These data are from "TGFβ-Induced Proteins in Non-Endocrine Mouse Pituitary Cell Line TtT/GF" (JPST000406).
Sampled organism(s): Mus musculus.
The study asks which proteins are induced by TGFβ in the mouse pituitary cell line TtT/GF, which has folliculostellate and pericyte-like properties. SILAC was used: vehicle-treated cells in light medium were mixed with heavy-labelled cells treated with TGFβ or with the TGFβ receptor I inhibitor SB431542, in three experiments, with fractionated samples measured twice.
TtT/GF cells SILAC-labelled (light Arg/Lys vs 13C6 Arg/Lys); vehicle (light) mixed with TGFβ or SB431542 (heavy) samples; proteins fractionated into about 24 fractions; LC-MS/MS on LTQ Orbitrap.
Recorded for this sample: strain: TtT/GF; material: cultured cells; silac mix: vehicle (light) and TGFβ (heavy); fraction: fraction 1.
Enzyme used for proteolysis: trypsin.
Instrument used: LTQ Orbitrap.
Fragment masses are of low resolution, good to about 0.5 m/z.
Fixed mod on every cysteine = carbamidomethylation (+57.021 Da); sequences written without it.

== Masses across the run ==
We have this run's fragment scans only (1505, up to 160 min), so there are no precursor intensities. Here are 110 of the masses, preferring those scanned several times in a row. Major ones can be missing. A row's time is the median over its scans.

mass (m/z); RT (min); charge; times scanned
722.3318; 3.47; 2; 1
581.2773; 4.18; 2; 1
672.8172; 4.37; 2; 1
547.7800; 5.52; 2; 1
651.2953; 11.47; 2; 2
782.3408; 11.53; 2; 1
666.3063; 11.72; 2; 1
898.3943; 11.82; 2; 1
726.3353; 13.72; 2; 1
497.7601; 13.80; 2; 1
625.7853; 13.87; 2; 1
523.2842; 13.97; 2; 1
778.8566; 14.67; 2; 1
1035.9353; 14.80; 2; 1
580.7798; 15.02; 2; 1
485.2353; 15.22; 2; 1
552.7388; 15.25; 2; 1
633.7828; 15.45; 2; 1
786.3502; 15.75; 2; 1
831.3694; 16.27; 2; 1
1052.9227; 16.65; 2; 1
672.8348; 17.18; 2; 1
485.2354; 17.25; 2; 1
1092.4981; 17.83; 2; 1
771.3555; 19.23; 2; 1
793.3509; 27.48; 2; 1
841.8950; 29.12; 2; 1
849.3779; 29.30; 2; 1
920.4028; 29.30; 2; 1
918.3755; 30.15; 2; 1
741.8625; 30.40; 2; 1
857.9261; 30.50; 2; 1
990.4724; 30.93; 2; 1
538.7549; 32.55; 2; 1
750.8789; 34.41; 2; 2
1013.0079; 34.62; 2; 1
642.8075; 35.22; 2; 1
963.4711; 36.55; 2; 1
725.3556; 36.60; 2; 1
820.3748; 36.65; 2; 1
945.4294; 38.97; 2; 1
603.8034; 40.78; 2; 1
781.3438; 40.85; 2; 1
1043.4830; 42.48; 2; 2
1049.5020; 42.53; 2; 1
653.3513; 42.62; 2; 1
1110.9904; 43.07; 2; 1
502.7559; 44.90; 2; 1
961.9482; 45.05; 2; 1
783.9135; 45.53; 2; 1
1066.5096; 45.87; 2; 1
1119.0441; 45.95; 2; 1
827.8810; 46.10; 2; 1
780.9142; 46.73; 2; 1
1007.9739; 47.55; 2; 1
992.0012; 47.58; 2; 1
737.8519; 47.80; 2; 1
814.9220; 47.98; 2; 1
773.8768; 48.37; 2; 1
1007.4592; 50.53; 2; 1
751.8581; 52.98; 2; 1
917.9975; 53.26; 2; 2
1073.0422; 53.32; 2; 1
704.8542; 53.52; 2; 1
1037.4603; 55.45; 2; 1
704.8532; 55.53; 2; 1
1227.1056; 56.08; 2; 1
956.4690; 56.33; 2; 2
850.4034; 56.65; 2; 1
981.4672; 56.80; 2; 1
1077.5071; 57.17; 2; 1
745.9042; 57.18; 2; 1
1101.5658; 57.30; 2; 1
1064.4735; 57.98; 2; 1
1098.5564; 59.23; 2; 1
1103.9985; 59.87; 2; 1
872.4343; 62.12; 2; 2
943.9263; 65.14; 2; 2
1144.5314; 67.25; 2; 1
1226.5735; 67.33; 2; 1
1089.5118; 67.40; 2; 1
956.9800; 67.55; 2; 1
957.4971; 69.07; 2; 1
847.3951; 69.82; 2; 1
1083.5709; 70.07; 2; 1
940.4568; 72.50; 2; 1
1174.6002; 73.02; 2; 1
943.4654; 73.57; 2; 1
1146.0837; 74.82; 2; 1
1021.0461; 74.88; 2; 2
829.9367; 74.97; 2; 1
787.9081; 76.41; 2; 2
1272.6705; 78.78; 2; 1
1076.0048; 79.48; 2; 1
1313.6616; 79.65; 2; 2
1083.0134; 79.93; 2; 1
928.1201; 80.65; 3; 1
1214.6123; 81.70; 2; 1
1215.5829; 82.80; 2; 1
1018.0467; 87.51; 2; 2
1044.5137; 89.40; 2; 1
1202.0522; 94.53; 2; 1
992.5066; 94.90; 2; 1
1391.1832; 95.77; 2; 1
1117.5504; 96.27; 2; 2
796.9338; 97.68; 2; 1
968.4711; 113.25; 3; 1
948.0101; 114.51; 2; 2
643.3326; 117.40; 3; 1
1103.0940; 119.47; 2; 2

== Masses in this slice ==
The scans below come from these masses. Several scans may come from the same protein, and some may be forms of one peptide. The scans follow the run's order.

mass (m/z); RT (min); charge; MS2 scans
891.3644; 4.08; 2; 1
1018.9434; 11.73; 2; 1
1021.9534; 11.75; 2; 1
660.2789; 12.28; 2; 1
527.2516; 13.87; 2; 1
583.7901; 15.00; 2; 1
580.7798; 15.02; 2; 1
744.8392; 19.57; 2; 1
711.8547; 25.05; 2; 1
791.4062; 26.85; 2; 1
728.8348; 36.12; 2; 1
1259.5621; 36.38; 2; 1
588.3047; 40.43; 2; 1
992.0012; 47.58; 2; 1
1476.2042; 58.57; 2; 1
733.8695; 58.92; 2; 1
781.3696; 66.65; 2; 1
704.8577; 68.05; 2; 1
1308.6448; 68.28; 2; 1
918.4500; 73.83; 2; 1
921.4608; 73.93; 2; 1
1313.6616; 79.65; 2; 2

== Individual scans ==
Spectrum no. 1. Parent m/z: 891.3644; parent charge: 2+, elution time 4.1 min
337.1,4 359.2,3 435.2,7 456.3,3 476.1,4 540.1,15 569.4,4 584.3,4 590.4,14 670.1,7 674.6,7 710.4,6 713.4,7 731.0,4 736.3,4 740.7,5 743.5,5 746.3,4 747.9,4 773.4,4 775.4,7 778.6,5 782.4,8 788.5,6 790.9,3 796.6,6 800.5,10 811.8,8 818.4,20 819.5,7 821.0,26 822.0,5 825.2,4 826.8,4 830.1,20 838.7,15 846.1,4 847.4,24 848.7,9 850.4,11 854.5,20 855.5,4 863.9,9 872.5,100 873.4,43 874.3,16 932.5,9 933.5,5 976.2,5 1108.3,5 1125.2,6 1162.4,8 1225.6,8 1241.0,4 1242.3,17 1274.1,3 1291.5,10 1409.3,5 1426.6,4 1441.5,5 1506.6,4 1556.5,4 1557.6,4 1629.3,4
Explained peaks: 540.1: y5, 932.5: y9, 1162.4: y11 +DD, 1291.5: y12 +E, 710.4: y13++ +Q, 1506.6: y14 +S, 782.4: y15++ +G, 850.4: b8, 1108.3: b11 +SGN, 1242.3: b12 +K[Label:13C(6)], 1426.6: b14 +PS, 976.2: b10-H2O, 1225.6: b12-NH3, 838.7: b16++ or y16-H2O++, 933.5: y9 isotope
ID: SMGSQEDDSGNK[Label:13C(6)]PSSYS
Est. probability: 99%
Alternative assignments: none close
Protein: COP9 signalosome complex subunit 3 (Cops3, O88543)

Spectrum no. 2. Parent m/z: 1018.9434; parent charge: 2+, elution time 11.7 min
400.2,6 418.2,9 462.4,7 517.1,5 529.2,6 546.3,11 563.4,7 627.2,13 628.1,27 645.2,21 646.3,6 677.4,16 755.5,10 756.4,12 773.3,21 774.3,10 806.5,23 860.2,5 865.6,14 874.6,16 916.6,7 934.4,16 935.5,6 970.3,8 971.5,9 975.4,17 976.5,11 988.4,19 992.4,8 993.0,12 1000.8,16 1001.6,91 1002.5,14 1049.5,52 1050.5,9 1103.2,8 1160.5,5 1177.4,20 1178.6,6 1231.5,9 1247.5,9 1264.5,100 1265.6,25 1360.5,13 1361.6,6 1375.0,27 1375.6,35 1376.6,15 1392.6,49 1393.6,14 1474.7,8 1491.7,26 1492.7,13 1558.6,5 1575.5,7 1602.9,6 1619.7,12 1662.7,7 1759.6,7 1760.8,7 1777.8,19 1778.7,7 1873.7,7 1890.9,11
Explained peaks: 462.4: y4, 563.4: y5 +T, 677.4: y6 +N, 806.5: y7 +E, 934.4: y8 +Q, 1049.5: y9 +D, 1177.4: y10 +Q, 1264.5: y11 +S, 1392.6: y12 +Q, 1491.7: y13 +V, 1619.7: y14 +Q, 874.6: y15++ +Q, 418.2: b3 +CEQ, 645.2: b5 +QV, 773.3: b6 +Q, 988.4: b8 +SQ, 1231.5: b10 +DQ, 1360.5: b11 +E, 1662.7: b14 +NTS, 1777.8: b15 +D, 1160.5: y10-NH3, 1247.5: y11-NH3, 1375.6: y12-NH3, 865.6: y15-H2O++, 400.2: b3-H2O, 529.2: b4-NH3, 627.2: b5-H2O, 628.1: b5-NH3, 756.4: b6-NH3, 970.3: b8-H2O, 1558.6: b13-NH3, 1759.6: b15-H2O, 1873.7: b16-NH3, 546.3: y5-NH3 or b4, 1474.7: y13-NH3 or b12, 646.3: b5 isotope, 774.3: b6 isotope, 935.5: y8 isotope, 1050.5: y9 isotope, 1178.6: y10 isotope, 1265.6: y11 isotope, 1361.6: b11 isotope, 1376.6: y12-NH3 isotope, 1393.6: y12 isotope, 1492.7: y13 isotope, 1778.7: b15 isotope
ID: CEQQVQSQDQENTSDLK
Est. probability: 99%
Alternative assignments: none close
Protein: Leucine-rich repeat flightless-interacting protein 1 (Lrrfip1, Q3UZ39)

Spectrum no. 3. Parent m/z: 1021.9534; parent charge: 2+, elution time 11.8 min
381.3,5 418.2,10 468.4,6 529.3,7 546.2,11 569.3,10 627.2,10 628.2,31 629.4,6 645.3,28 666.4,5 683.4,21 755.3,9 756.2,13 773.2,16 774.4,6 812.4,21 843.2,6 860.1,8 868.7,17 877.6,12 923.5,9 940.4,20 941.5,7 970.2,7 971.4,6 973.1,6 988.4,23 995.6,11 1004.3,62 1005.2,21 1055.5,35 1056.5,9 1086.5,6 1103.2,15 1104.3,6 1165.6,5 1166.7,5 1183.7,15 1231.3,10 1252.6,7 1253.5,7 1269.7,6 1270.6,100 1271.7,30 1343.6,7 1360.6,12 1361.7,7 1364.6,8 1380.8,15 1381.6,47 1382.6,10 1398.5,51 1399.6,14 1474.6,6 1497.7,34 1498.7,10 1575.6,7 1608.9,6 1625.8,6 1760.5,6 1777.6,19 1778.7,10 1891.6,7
Against scan 2, this peptide measures about 6.02 Da heavier. The peaks in common include that scan's b3, b5, b6, b8, b11 and b15. Shifted by that mass: that scan's y4 to 468.4, y5 to 569.3, y6 to 683.4, y7 to 812.4, y8 to 940.4.
Explained peaks: 381.3: y3 +DLK[Label:13C(6)], 468.4: y4 +S, 569.3: y5 +T, 683.4: y6 +N, 812.4: y7 +E, 940.4: y8 +Q, 1055.5: y9 +D, 1183.7: y10 +Q, 1270.6: y11 +S, 1398.5: y12 +Q, 1497.7: y13 +V, 1625.8: y14 +Q, 877.6: y15++ +Q, 418.2: b3 +CEQ, 546.2: b4 +Q, 645.3: b5 +V, 773.2: b6 +Q, 988.4: b8 +SQ, 1360.6: b11 +DQE, 1474.6: b12 +N, 1575.6: b13 +T, 1777.6: b15 +SD, 666.4: y6-NH3, 923.5: y8-NH3, 1165.6: y10-H2O, 1252.6: y11-H2O, 1381.6: y12-NH3, 1608.9: y14-NH3, 868.7: y15-H2O++, 529.3: b4-NH3, 627.2: b5-H2O, 628.2: b5-NH3, 755.3: b6-H2O, 756.2: b6-NH3, 843.2: b7-NH3, 1086.5: b9-NH3, 1343.6: b11-NH3, 629.4: b5-NH3 isotope, 941.5: y8 isotope, 1056.5: y9 isotope, 1271.7: y11 isotope, 1361.7: b11 isotope, 1382.6: y12-NH3 isotope, 1399.6: y12 isotope, 1498.7: y13 isotope, 1778.7: b15 isotope
ID: CEQQVQSQDQENTSDLK[Label:13C(6)]
Est. probability: 99%
Alternative assignments: none close
Protein: Leucine-rich repeat flightless-interacting protein 1 (Lrrfip1, Q3UZ39)

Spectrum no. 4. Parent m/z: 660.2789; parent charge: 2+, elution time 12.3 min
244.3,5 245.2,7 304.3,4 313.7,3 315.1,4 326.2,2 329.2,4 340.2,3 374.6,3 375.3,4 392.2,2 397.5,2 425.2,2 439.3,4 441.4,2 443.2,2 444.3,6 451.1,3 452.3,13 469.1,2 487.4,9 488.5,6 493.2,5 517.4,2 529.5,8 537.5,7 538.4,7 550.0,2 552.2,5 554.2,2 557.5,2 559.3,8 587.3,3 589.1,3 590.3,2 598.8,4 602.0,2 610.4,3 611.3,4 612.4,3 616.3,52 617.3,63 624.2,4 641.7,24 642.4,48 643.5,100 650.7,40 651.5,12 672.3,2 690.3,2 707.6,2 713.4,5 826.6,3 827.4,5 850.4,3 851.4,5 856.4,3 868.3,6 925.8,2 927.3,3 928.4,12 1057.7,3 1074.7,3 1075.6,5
Explained peaks: 452.3: y4, 713.4: y6 +TC, 827.4: y7 +N, 928.4: y8 +T, 1075.6: y9 +F, 245.2: b2 +DE, 392.2: b3 +F, 493.2: b4 +T, 868.3: b7 +NTC, 529.5: y9-H2O++, 690.3: b6-H2O, 850.4: b7-H2O
ID: DEFTNTCPSDK[Label:13C(6)]
Est. probability: 90%
Alternative assignments: none close
Protein: Chloride intracellular channel protein 4 (Clic4, Q9QYB1)

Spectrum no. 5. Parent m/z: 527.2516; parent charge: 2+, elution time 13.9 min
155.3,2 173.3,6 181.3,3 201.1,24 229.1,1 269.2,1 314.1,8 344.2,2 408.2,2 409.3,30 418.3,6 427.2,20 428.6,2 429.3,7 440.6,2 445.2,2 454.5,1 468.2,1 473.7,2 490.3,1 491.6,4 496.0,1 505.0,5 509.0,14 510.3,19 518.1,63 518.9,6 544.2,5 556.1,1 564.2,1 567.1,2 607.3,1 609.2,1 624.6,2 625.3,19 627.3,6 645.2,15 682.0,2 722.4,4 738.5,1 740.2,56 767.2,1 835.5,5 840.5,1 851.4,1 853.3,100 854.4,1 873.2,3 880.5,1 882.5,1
Explained peaks: 181.3: y1 +R[Label:13C(6)], 409.3: y3 +PM, 510.3: y4 +T, 625.3: y5 +D, 740.2: y6 +D, 853.3: y7 +L, 427.2: y7++, 201.1: b2 +AE, 314.1: b3 +L, 429.3: b4 +D, 544.2: b5 +D, 645.2: b6 +T, 873.2: b8 +PM, 722.4: y6-H2O, 835.5: y7-H2O, 418.3: y7-H2O++, 627.3: b6-H2O, 518.1: p-H2O++, 854.4: y7 isotope
ID: AELDDTPMR[Label:13C(6)]
Est. probability: 99%
Alternative assignments: none close
Protein: Splicing factor, proline- and glutamine-rich (Sfpq, Q8VIJ6)

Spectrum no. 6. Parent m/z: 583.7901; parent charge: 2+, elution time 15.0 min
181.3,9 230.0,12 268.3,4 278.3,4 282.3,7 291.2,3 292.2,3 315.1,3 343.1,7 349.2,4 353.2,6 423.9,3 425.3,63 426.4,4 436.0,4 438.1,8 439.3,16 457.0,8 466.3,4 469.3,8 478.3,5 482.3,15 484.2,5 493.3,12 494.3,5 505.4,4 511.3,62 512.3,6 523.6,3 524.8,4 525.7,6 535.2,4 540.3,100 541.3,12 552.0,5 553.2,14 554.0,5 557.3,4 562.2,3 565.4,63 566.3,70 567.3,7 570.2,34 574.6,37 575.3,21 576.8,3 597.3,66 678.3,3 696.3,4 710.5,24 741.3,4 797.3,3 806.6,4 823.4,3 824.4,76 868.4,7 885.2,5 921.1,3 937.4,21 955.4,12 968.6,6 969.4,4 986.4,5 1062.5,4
Explained peaks: 181.3: y1 +R[Label:13C(6)], 282.3: y2 +T, 353.2: y3 +A, 482.3: y4 +E, 597.3: y5 +D, 710.5: y6 +I, 824.4: y7 +N, 937.4: y8 +I, 230.0: b2 +DN, 343.1: b3 +I, 570.2: b5 +NI, 986.4: b9, 439.3: b4-H2O, 553.2: b5-NH3, 797.3: b7-NH3, 868.4: b8-NH3, 969.4: b9-NH3, 315.1: a3, 574.6: p-H2O++, 554.0: b5-NH3 isotope
ID: DNINIDEATR[Label:13C(6)]
Est. probability: 99%
Alternative assignments: none close
Protein: Ras-related protein Rab-32 (Rab32, Q9CZE3)

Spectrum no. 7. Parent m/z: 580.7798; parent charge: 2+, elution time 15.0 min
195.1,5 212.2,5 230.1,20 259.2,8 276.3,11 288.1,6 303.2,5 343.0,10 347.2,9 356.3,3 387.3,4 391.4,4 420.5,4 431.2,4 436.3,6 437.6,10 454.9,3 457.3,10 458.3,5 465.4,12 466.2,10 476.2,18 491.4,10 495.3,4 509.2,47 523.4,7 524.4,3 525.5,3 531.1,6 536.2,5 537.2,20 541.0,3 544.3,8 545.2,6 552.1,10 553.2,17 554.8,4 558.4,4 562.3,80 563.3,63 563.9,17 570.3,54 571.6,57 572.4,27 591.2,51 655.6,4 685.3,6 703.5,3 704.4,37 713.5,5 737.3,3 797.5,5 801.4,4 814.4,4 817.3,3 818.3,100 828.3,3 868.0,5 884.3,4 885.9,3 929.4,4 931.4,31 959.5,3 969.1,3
Compared with scan 6, this peptide measures about 6.02 Da lighter. Recurring here: that scan's b2, b3 and b5. Moved by the same mass: that scan's y2 to 276.3, y3 to 347.2, y4 to 476.2, y5 to 591.2, y6 to 704.4.
Explained peaks: 276.3: y2 +TR, 347.2: y3 +A, 476.2: y4 +E, 591.2: y5 +D, 704.4: y6 +I, 818.3: y7 +N, 931.4: y8 +I, 230.1: b2 +DN, 343.0: b3 +I, 457.3: b4 +N, 570.3: b5 +I, 685.3: b6 +D, 814.4: b7 +E, 801.4: y7-NH3, 212.2: b2-H2O, 552.1: b5-H2O, 553.2: b5-NH3, 571.6: p-H2O++
ID: DNINIDEATR
Est. probability: 99%
Alternative assignments: none close
Protein: Ras-related protein Rab-32 (Rab32, Q9CZE3)

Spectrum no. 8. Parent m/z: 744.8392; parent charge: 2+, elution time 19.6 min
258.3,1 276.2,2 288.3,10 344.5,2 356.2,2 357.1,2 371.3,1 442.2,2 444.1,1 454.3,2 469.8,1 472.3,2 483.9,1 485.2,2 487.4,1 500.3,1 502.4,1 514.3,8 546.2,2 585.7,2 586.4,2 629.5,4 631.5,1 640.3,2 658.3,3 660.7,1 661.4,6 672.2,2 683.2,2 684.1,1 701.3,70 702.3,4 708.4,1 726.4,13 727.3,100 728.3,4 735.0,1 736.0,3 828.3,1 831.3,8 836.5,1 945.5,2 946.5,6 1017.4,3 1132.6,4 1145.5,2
Explained peaks: 661.4: y5, 831.3: y7 +GI, 946.5: y8 +D, 1017.4: y9 +A, 1132.6: y10 +D, 658.3: b7, 1145.5: b12, 736.0: p-H2O++
ID: VGAEDADGIDMAYR[Label:13C(6)]
Est. probability: 90%
Alternative assignments: none close
Protein: Alanine--tRNA ligase, cytoplasmic (Aars1, Q8BGQ7)

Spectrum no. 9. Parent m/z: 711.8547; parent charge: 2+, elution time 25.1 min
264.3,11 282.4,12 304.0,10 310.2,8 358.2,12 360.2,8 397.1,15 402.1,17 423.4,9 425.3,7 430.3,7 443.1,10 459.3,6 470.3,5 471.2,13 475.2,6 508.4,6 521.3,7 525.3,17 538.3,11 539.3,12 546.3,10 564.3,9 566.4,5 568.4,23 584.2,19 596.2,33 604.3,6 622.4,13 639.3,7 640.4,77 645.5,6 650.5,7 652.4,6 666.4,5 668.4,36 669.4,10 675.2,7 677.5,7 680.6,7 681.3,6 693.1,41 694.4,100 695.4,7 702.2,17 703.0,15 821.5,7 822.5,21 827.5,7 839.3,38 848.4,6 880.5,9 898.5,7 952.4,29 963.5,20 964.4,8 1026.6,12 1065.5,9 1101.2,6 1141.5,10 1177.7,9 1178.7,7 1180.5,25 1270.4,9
Explained peaks: 397.1: y3 +DEK[Label:13C(6)], 525.3: y4 +Q, 596.2: y5 +A, 839.3: y7 +QD, 952.4: y8 +L, 1065.5: y9 +L, 1180.5: y10 +D, 358.2: b3 +LED, 471.2: b4 +L, 584.2: b5 +L, 827.5: b7 +QD, 898.5: b8 +A, 1026.6: b9 +Q, 1141.5: b10 +D, 1270.4: b11 +E, 566.4: b5-H2O, 694.4: b6-H2O, 443.1: a4
ID: LEDLLQDAQDEK[Label:13C(6)]
Est. probability: 99%
Alternative assignments: none close
Protein: Plectin (Plec, Q9QXS1)

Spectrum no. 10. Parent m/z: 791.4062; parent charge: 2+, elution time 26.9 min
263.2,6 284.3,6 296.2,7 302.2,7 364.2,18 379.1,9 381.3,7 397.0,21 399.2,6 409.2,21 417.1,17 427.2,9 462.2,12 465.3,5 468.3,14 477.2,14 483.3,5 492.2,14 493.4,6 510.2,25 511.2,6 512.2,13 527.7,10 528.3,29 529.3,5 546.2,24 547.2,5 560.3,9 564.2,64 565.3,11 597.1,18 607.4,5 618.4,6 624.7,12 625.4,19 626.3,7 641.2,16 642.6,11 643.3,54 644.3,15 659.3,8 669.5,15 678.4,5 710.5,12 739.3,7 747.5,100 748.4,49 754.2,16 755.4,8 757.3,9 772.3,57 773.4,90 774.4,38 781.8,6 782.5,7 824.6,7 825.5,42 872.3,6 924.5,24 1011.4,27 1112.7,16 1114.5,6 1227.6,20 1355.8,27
Explained peaks: 468.3: y4, 597.1: y5 +E, 710.5: y6 +L, 825.5: y7 +D, 924.5: y8 +V, 1011.4: y9 +S, 1112.7: y10 +T, 1227.6: y11 +D, 1355.8: y13 +GA, 678.4: y13++, 284.3: b3 +ILG, 757.3: b8, 872.3: b9 +D, 1114.5: b11 +LE, 669.5: y13-H2O++, 739.3: b8-H2O, 782.5: p-H2O++
ID: ILGADTSVDLEETGR[Label:13C(6)]
Est. probability: 99%
Alternative assignments: none close
Protein: ATP synthase F(1) complex subunit alpha, mitochondrial (Atp5f1a, Q03265)

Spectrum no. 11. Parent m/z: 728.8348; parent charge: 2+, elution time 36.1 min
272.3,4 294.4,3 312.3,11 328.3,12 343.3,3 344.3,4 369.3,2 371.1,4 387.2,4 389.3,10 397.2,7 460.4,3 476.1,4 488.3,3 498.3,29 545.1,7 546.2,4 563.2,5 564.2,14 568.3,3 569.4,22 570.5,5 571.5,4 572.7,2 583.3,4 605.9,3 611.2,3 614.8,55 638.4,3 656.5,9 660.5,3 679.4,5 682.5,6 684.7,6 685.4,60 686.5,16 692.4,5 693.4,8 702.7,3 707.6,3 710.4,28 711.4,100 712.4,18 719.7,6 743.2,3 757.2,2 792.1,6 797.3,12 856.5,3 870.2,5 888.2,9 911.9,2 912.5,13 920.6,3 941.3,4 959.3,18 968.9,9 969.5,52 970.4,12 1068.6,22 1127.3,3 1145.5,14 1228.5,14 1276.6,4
Explained peaks: 312.3: y2 +MR[Label:13C(6)], 498.3: y3 +W, 569.4: y4 +A, 682.5: y5 +I, 797.3: y6 +D, 912.5: y7 +D, 969.5: y8 +G, 1068.6: y9 +V, 1228.5: y10 +C, 614.8: y10++, 679.4: y11++ +E, 389.3: b3 +VEC, 488.3: b4 +V, 545.1: b5 +G, 888.2: b8 +DDI, 959.3: b9 +A, 1145.5: b10 +W, 1276.6: b11 +M, 371.1: b3-H2O, 941.3: b9-H2O, 460.4: a4, 570.5: y4 isotope, 970.4: y8 isotope
ID: VECVGDDIAWMR[Label:13C(6)]
Est. probability: 99%
Alternative assignments: none close
Protein: Phosphoenolpyruvate carboxykinase [GTP], mitochondrial (Pck2, Q8BH04)

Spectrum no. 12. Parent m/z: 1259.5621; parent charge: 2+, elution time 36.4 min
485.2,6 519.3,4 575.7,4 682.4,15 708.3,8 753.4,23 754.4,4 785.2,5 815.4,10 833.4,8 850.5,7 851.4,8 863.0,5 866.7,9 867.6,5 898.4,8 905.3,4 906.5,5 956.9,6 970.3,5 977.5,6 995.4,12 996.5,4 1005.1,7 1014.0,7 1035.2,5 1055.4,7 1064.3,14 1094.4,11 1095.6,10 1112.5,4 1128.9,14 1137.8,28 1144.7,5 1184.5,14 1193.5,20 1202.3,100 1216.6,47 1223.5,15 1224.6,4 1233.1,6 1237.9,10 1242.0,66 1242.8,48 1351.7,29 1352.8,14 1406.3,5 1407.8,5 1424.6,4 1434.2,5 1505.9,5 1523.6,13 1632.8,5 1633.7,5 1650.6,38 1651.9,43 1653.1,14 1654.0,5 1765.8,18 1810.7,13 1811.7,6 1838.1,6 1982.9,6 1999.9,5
Explained peaks: 519.3: y5, 682.4: y6 +Y, 753.4: y7 +A, 866.7: y8 +I, 995.4: y9 +E, 1094.4: y10 +V, 1223.5: y11 +E, 1351.7: y12 +K, 1650.6: y15 +PSD, 1810.7: y16 +C, 1064.3: y19++ +TNT, 1137.8: y20++ +F, 1202.3: y21++ +E, 708.3: b6, 1424.6: b12, 1523.6: b13 +V, 1765.8: b15 +EI, 1999.9: b17 +AY, 977.5: y9-H2O, 1632.8: y15-H2O, 850.5: b7-H2O, 851.4: b7-NH3, 1982.9: b17-NH3, 754.4: y7 isotope, 867.6: y8 isotope, 996.5: y9 isotope, 1095.6: y10 isotope, 1224.6: y11 isotope, 1352.8: y12 isotope, 1811.7: y16 isotope
ID: DEFTNTCPSDKEVEIAYSDVAK
Est. probability: 99%
Alternative assignments: none close
Protein: Chloride intracellular channel protein 4 (Clic4, Q9QYB1)

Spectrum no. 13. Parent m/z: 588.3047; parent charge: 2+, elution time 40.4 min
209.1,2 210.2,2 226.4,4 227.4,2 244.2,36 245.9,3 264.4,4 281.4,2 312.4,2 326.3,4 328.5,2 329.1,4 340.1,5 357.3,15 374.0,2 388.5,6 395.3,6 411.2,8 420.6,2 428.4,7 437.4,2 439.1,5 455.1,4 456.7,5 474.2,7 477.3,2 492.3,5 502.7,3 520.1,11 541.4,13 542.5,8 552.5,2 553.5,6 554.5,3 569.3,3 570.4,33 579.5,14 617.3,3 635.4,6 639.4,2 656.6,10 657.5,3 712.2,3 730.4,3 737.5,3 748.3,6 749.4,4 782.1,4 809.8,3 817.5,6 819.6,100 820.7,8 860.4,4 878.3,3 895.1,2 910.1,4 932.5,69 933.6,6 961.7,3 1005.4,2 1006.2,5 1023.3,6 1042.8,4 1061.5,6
Explained peaks: 281.4: y2 +QK[Label:13C(6)], 428.4: y3 +F, 541.4: y4 +I, 656.6: y5 +D, 819.6: y6 +Y, 932.5: y7 +I, 244.2: b2 +DQ, 357.3: b3 +I, 520.1: b4 +Y, 635.4: b5 +D, 748.3: b6 +I, 411.2: y3-NH3, 639.4: y5-NH3, 340.1: b3-NH3, 617.3: b5-H2O, 730.4: b6-H2O, 579.5: p-H2O++, 657.5: y5 isotope, 749.4: b6 isotope, 820.7: y6 isotope, 933.6: y7 isotope
ID: DQIYDIFQK[Label:13C(6)]
Est. probability: 99%
Alternative assignments: none close
Protein: Eukaryotic initiation factor 4A-I (Eif4a1, P60843)

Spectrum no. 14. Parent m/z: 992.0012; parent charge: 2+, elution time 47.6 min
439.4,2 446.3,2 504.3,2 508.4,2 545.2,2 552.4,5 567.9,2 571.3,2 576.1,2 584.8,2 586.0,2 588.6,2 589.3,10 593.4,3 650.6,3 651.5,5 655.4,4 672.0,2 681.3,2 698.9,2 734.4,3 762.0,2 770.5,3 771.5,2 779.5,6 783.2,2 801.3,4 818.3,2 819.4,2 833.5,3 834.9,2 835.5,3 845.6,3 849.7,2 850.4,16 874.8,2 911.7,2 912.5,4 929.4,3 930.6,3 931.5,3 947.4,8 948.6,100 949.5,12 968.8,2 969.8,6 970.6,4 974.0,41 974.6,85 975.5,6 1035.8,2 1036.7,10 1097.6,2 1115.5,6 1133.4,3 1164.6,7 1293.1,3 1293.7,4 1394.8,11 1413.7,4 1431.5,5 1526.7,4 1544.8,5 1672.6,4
Explained peaks: 552.4: y5, 651.5: y6 +V, 779.5: y7 +Q, 850.4: y8 +A, 1036.7: y10 +SV, 1164.6: y11 +Q, 1293.7: y12 +E, 1394.8: y13 +T, 589.3: b6, 947.4: b9 +TEQ, 1133.4: b11 +SV, 1431.5: b14 +AQV, 1544.8: b15 +L, 833.5: y8-NH3, 571.3: b6-H2O, 801.3: b8-H2O, 929.4: b9-H2O, 1115.5: b11-H2O, 1413.7: b14-H2O, 1526.7: b15-H2O
ID: TDDSGLTEQSVAQVLQSAK[Label:13C(6)]
Est. probability: 99%
Alternative assignments: none close
Protein: Coatomer subunit zeta-2 (Copz2, Q9JHH9)

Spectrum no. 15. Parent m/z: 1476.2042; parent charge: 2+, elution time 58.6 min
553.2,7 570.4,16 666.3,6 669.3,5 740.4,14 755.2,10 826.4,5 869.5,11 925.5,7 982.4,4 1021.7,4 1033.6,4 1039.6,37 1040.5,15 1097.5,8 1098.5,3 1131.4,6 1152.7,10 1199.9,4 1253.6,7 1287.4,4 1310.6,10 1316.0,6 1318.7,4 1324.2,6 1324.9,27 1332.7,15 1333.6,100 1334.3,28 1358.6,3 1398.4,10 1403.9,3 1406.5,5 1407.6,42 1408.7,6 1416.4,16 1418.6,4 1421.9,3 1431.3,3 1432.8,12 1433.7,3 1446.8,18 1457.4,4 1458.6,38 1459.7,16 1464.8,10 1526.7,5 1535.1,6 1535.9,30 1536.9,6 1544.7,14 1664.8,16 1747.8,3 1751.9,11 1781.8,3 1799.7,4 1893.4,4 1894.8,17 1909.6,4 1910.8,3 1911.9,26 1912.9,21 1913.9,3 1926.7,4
Explained peaks: 570.4: y6, 669.3: y7 +V, 740.4: y8 +A, 869.5: y9 +E, 982.4: y10 +L, 1039.6: y11 +G, 1152.7: y12 +L, 1253.6: y13 +T, 1310.6: y14 +G, 1407.6: y15 +P, 1464.8: y16 +G, 1535.9: y17 +A, 1664.8: y18 +E, 1751.9: y19 +S, 1911.9: y20 +C, 1333.6: y27++, 1398.4: y28++ +E, 666.3: b7, 826.4: b8 +C, 925.5: b9 +V, 1544.7: b15, 1799.7: b18 +PGT, 1912.9: b19 +L, 1446.8: y16-H2O, 1324.9: y27-H2O++, 1526.7: b15-H2O, 1781.8: b18-H2O, 1894.8: b19-H2O or y20-NH3, 1408.7: y15 isotope, 1536.9: y17 isotope, 1913.9: b19 isotope
ID: VGEPGILCVDCSEAGPGTLGLEAVSDSGAK[Label:13C(6)]
Est. probability: 99%
Alternative assignments: none close
Protein: Filamin-B (Flnb, Q80X90)

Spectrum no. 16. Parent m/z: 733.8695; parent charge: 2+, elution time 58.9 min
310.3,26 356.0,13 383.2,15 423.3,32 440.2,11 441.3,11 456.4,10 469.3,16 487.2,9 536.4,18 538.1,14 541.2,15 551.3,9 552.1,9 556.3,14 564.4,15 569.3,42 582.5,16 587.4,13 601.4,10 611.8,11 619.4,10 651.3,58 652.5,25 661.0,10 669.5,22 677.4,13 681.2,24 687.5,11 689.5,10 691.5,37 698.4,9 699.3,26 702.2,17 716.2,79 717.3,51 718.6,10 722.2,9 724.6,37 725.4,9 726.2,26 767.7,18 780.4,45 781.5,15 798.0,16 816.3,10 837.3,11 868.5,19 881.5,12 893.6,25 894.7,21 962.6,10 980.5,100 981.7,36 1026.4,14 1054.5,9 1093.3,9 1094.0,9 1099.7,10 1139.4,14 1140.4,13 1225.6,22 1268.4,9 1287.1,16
Explained peaks: 310.3: y2 +ER[Label:13C(6)], 423.3: y3 +I, 536.4: y4 +L, 651.3: y5 +D, 780.4: y6 +E, 893.6: y7 +L, 980.5: y8 +S, 669.5: y11++ +DEI, 487.2: b4, 687.5: b6 +SL, 962.6: y8-H2O, 469.3: b4-H2O, 556.3: b5-H2O, 724.6: p-H2O++, 781.5: y6 isotope, 981.7: y8 isotope
ID: EDEISLEDLIER[Label:13C(6)]
Est. probability: 99%
Alternative assignments: none close
Protein: Zinc finger CCCH domain-containing protein 15 (Zc3h15, Q3TIV5)

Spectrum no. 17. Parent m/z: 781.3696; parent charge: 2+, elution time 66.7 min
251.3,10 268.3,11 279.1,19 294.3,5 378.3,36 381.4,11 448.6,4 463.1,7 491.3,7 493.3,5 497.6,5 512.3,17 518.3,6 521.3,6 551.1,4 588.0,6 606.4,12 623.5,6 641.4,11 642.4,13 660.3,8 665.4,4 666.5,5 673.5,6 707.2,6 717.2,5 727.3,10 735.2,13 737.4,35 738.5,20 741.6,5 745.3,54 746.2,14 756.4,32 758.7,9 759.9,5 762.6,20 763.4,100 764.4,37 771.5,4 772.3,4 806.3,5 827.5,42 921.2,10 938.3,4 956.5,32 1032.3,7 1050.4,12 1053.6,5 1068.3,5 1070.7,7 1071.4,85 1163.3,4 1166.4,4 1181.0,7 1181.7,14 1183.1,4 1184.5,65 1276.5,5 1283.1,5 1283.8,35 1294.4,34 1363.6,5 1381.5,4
Explained peaks: 268.3: y2 +SR[Label:13C(6)], 381.4: y3 +L, 512.3: y4 +M, 641.4: y5 +E, 756.4: y6 +D, 827.5: y7 +A, 956.5: y8 +E, 1071.4: y9 +D, 1184.5: y10 +L, 1283.8: y11 +V, 642.4: y11++, 279.1: b2 +MF, 378.3: b3 +V, 491.3: b4 +L, 606.4: b5 +D, 735.2: b6 +E, 806.3: b7 +A, 921.2: b8 +D, 1050.4: b9 +E, 1181.7: b10 +M, 1381.5: b12 +LS, 623.5: y5-H2O, 1053.6: y9-H2O, 1276.5: b11-H2O, 1363.6: b12-H2O, 251.3: a2 or y2-NH3
ID: MFVLDEADEMLSR[Label:13C(6)]
Est. probability: 99%
Alternative assignments: none close
Protein: Eukaryotic initiation factor 4A-I (Eif4a1, P60843) (or a close relative)

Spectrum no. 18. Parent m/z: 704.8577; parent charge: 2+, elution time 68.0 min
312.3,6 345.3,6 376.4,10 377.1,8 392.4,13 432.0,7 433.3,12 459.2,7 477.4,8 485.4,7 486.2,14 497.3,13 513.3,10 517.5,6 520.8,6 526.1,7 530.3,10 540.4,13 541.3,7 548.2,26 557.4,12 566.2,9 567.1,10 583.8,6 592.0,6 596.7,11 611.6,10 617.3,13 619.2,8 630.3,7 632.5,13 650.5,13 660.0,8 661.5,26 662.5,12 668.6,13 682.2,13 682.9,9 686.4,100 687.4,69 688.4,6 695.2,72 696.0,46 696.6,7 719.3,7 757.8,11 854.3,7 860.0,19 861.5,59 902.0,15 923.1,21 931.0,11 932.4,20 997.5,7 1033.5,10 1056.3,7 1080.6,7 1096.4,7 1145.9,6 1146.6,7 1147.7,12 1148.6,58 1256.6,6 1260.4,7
Explained peaks: 486.2: y4, 861.5: y7 +FDL, 932.4: y8 +A, 1033.5: y9 +T, 1148.6: y10 +D, 548.2: b5, 695.2: b6 +F, 923.1: b8 +DL, 1256.6: b11 +DAF, 459.2: b4-H2O, 530.3: b5-H2O
ID: FLDTAFDLDAFK[Label:13C(6)]
Est. probability: 99%
Alternative assignments: none close
Protein: 2-oxoglutarate dehydrogenase complex component E1 (Ogdh, Q60597)

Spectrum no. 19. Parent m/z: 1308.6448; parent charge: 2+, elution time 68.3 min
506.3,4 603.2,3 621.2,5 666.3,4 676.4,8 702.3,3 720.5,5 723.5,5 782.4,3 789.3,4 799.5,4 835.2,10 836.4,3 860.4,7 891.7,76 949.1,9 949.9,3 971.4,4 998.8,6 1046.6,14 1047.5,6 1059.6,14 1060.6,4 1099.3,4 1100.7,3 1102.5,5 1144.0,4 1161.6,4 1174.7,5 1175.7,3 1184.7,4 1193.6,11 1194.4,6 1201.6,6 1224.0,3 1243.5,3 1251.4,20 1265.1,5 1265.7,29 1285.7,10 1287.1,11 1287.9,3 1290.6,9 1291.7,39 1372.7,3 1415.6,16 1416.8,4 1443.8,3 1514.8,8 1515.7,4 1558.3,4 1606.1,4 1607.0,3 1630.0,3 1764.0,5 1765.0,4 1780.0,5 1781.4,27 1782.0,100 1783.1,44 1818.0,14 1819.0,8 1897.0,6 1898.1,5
Explained peaks: 676.4: y6, 789.3: y7 +L, 860.4: y8 +A, 1059.6: y10 +AQ, 1174.7: y11 +D, 1415.6: y13 +LQ, 1514.8: y14 +V, 1782.0: y17 +PGL, 891.7: y17++, 1897.0: y18 +D, 949.1: y18++, 1100.7: y21++ +GFV, 1144.0: y22++ +S, 1193.6: y23++ +V, 1251.4: y24++ +D, 621.2: b6, 720.5: b7 +V, 835.2: b8 +D, 1102.5: b11 +PGL, 1201.6: b12 +V, 1285.7: y12-NH3, 1764.0: y17-H2O, 603.2: b6-H2O, 702.3: b7-H2O, 971.4: b10-H2O, 836.4: b8 isotope, 1060.6: y10 isotope, 1175.7: y11 isotope, 1416.8: y13 isotope, 1515.7: y14 isotope, 1783.1: y17 isotope, 1898.1: y18 isotope
ID: DDVSGFVDPGLVLQDAQALHEAGEK[Label:13C(6)]
Est. probability: 99%
Alternative assignments: none close
Protein: Annexin A8 (Anxa8, O35640)

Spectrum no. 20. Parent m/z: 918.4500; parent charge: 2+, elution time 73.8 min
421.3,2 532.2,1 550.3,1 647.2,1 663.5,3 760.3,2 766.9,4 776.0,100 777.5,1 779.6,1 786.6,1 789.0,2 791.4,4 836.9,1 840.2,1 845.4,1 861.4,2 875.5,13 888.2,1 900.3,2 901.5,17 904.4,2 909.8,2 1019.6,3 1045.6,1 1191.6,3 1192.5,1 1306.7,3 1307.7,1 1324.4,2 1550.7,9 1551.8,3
Explained peaks: 421.3: y3 +FVR, 550.3: y4 +E, 663.5: y5 +L, 791.4: y6 +Q, 1019.6: y8 +DI, 1191.6: y10 +GD, 1306.7: y11 +D, 1550.7: y13 +PF, 776.0: y13++, 766.9: y13-H2O++, 1192.5: y10 isotope, 1307.7: y11 isotope, 1551.8: y13 isotope
ID: WVPFDGDDIQLEFVR
Est. probability: 99%
Alternative assignments: none close
Protein: Dolichyl-diphosphooligosaccharide--protein glycosyltransferase 48 kDa subunit (Ddost, O54734)

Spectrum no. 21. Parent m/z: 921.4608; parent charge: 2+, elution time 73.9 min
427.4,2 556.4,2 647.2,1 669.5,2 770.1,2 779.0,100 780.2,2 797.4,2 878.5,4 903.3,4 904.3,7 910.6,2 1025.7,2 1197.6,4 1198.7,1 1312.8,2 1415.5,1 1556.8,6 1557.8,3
Relative to scan 20, the neutral mass is about 6.02 Da heavier. Shifted by that mass: scan 20's y3 to 427.4, y4 to 556.4, y5 to 669.5, y6 to 797.4, y8 to 1025.7.
Explained peaks: 427.4: y3 +FVR[Label:13C(6)], 556.4: y4 +E, 669.5: y5 +L, 797.4: y6 +Q, 1025.7: y8 +DI, 1197.6: y10 +GD, 1312.8: y11 +D, 1556.8: y13 +PF, 779.0: y13++, 770.1: y13-H2O++, 904.3: a8, 1198.7: y10 isotope, 1557.8: y13 isotope
ID: WVPFDGDDIQLEFVR[Label:13C(6)]
Est. probability: 99%
Alternative assignments: none close
Protein: Dolichyl-diphosphooligosaccharide--protein glycosyltransferase 48 kDa subunit (Ddost, O54734)

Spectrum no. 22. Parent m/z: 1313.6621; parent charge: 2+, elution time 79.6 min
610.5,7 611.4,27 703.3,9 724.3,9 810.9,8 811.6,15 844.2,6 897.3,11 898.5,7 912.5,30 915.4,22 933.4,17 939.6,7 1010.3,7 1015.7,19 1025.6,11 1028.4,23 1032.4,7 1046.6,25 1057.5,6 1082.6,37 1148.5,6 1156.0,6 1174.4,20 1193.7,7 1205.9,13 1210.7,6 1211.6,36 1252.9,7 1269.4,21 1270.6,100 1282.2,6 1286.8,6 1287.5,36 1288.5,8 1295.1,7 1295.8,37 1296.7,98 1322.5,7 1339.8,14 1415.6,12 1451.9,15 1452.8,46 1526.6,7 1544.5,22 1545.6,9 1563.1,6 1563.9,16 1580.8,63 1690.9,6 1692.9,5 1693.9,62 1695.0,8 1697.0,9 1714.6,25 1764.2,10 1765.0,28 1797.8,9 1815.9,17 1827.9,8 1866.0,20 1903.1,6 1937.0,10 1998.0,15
Explained peaks: 611.4: y5, 724.3: y6 +I, 811.6: y7 +S, 912.5: y8 +T, 1025.6: y9 +L, 1082.6: y10 +G, 1211.6: y11 +E, 1339.8: y12 +Q, 1452.8: y13 +L, 1580.8: y14 +Q, 1693.9: y15 +L, 1765.0: y16 +A, 1866.0: y17 +T, 1937.0: y18 +A, 1205.9: y22++, 933.4: b9, 1046.6: b10 +L, 1174.4: b11 +Q, 1287.5: b12 +L, 1415.6: b13 +Q, 1815.9: b17, 1193.7: y11-H2O, 915.4: b9-H2O, 1028.4: b10-H2O, 1526.6: b14-H2O, 1797.8: b17-H2O, 1998.0: b19-H2O, 1270.6: y23++ or b12-NH3, 1288.5: b12 isotope, 1695.0: y15 isotope
ID: SQVMDEATALQLQEGLTSIEEVTK[Label:13C(6)]
Est. probability: 99%
Alternative assignments: none close
Protein: Plectin (Plec, Q9QXS1)

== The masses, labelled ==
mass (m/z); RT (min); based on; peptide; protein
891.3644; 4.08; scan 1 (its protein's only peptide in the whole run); SMGSQEDDSGNK[Label:13C(6)]PSSYS; Cops3 (rests on one peptide)
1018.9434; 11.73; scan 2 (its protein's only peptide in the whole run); CEQQVQSQDQENTSDLK; Lrrfip1 (rests on one peptide)
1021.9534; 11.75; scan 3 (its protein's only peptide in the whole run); CEQQVQSQDQENTSDLK[Label:13C(6)]; Lrrfip1 (rests on one peptide)
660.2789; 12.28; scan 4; DEFTNTCPSDK[Label:13C(6)]; Clic4
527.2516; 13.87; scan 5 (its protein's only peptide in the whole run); AELDDTPMR[Label:13C(6)]; Sfpq (rests on one peptide)
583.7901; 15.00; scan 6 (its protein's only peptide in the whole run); DNINIDEATR[Label:13C(6)]; Rab32 (rests on one peptide)
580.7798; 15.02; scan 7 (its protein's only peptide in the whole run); DNINIDEATR; Rab32 (rests on one peptide)
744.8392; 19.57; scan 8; VGAEDADGIDMAYR[Label:13C(6)]; Aars1
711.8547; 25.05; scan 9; LEDLLQDAQDEK[Label:13C(6)]; Plec
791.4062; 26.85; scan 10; ILGADTSVDLEETGR[Label:13C(6)]; Atp5f1a
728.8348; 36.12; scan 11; VECVGDDIAWMR[Label:13C(6)]; Pck2
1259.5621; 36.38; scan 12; DEFTNTCPSDKEVEIAYSDVAK; Clic4
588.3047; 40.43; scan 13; DQIYDIFQK[Label:13C(6)]; Eif4a1
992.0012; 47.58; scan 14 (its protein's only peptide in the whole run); TDDSGLTEQSVAQVLQSAK[Label:13C(6)]; Copz2 (rests on one peptide)
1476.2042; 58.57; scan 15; VGEPGILCVDCSEAGPGTLGLEAVSDSGAK[Label:13C(6)]; Flnb
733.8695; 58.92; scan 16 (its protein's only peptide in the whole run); EDEISLEDLIER[Label:13C(6)]; Zc3h15 (rests on one peptide)
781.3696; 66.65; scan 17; MFVLDEADEMLSR[Label:13C(6)]; Eif4a1 (or a close relative)
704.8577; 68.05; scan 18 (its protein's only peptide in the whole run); FLDTAFDLDAFK[Label:13C(6)]; Ogdh (rests on one peptide)
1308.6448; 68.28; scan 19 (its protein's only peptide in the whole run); DDVSGFVDPGLVLQDAQALHEAGEK[Label:13C(6)]; Anxa8 (rests on one peptide)
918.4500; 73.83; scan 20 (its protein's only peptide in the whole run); WVPFDGDDIQLEFVR; Ddost (rests on one peptide)
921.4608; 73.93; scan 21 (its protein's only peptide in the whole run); WVPFDGDDIQLEFVR[Label:13C(6)]; Ddost (rests on one peptide)
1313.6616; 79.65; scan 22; SQVMDEATALQLQEGLTSIEEVTK[Label:13C(6)]; Plec

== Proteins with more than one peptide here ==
- Scans 4 and 12: 2 peptides of Chloride intracellular channel protein 4 (Clic4, Q9QYB1). These scans cover residues 228-249 of its 253 residues.
- Scans 9 and 22: 2 peptides of Plectin (Plec, Q9QXS1). These scans cover residues 905-916 and 4044-4067 of its 4691 residues.
- Scans 13 and 17: 2 peptides of Eukaryotic initiation factor 4A-I (Eif4a1, P60843). These scans cover residues 178-190 and 194-202 of its 406 residues. 1 of the peptides could also come from a close relative.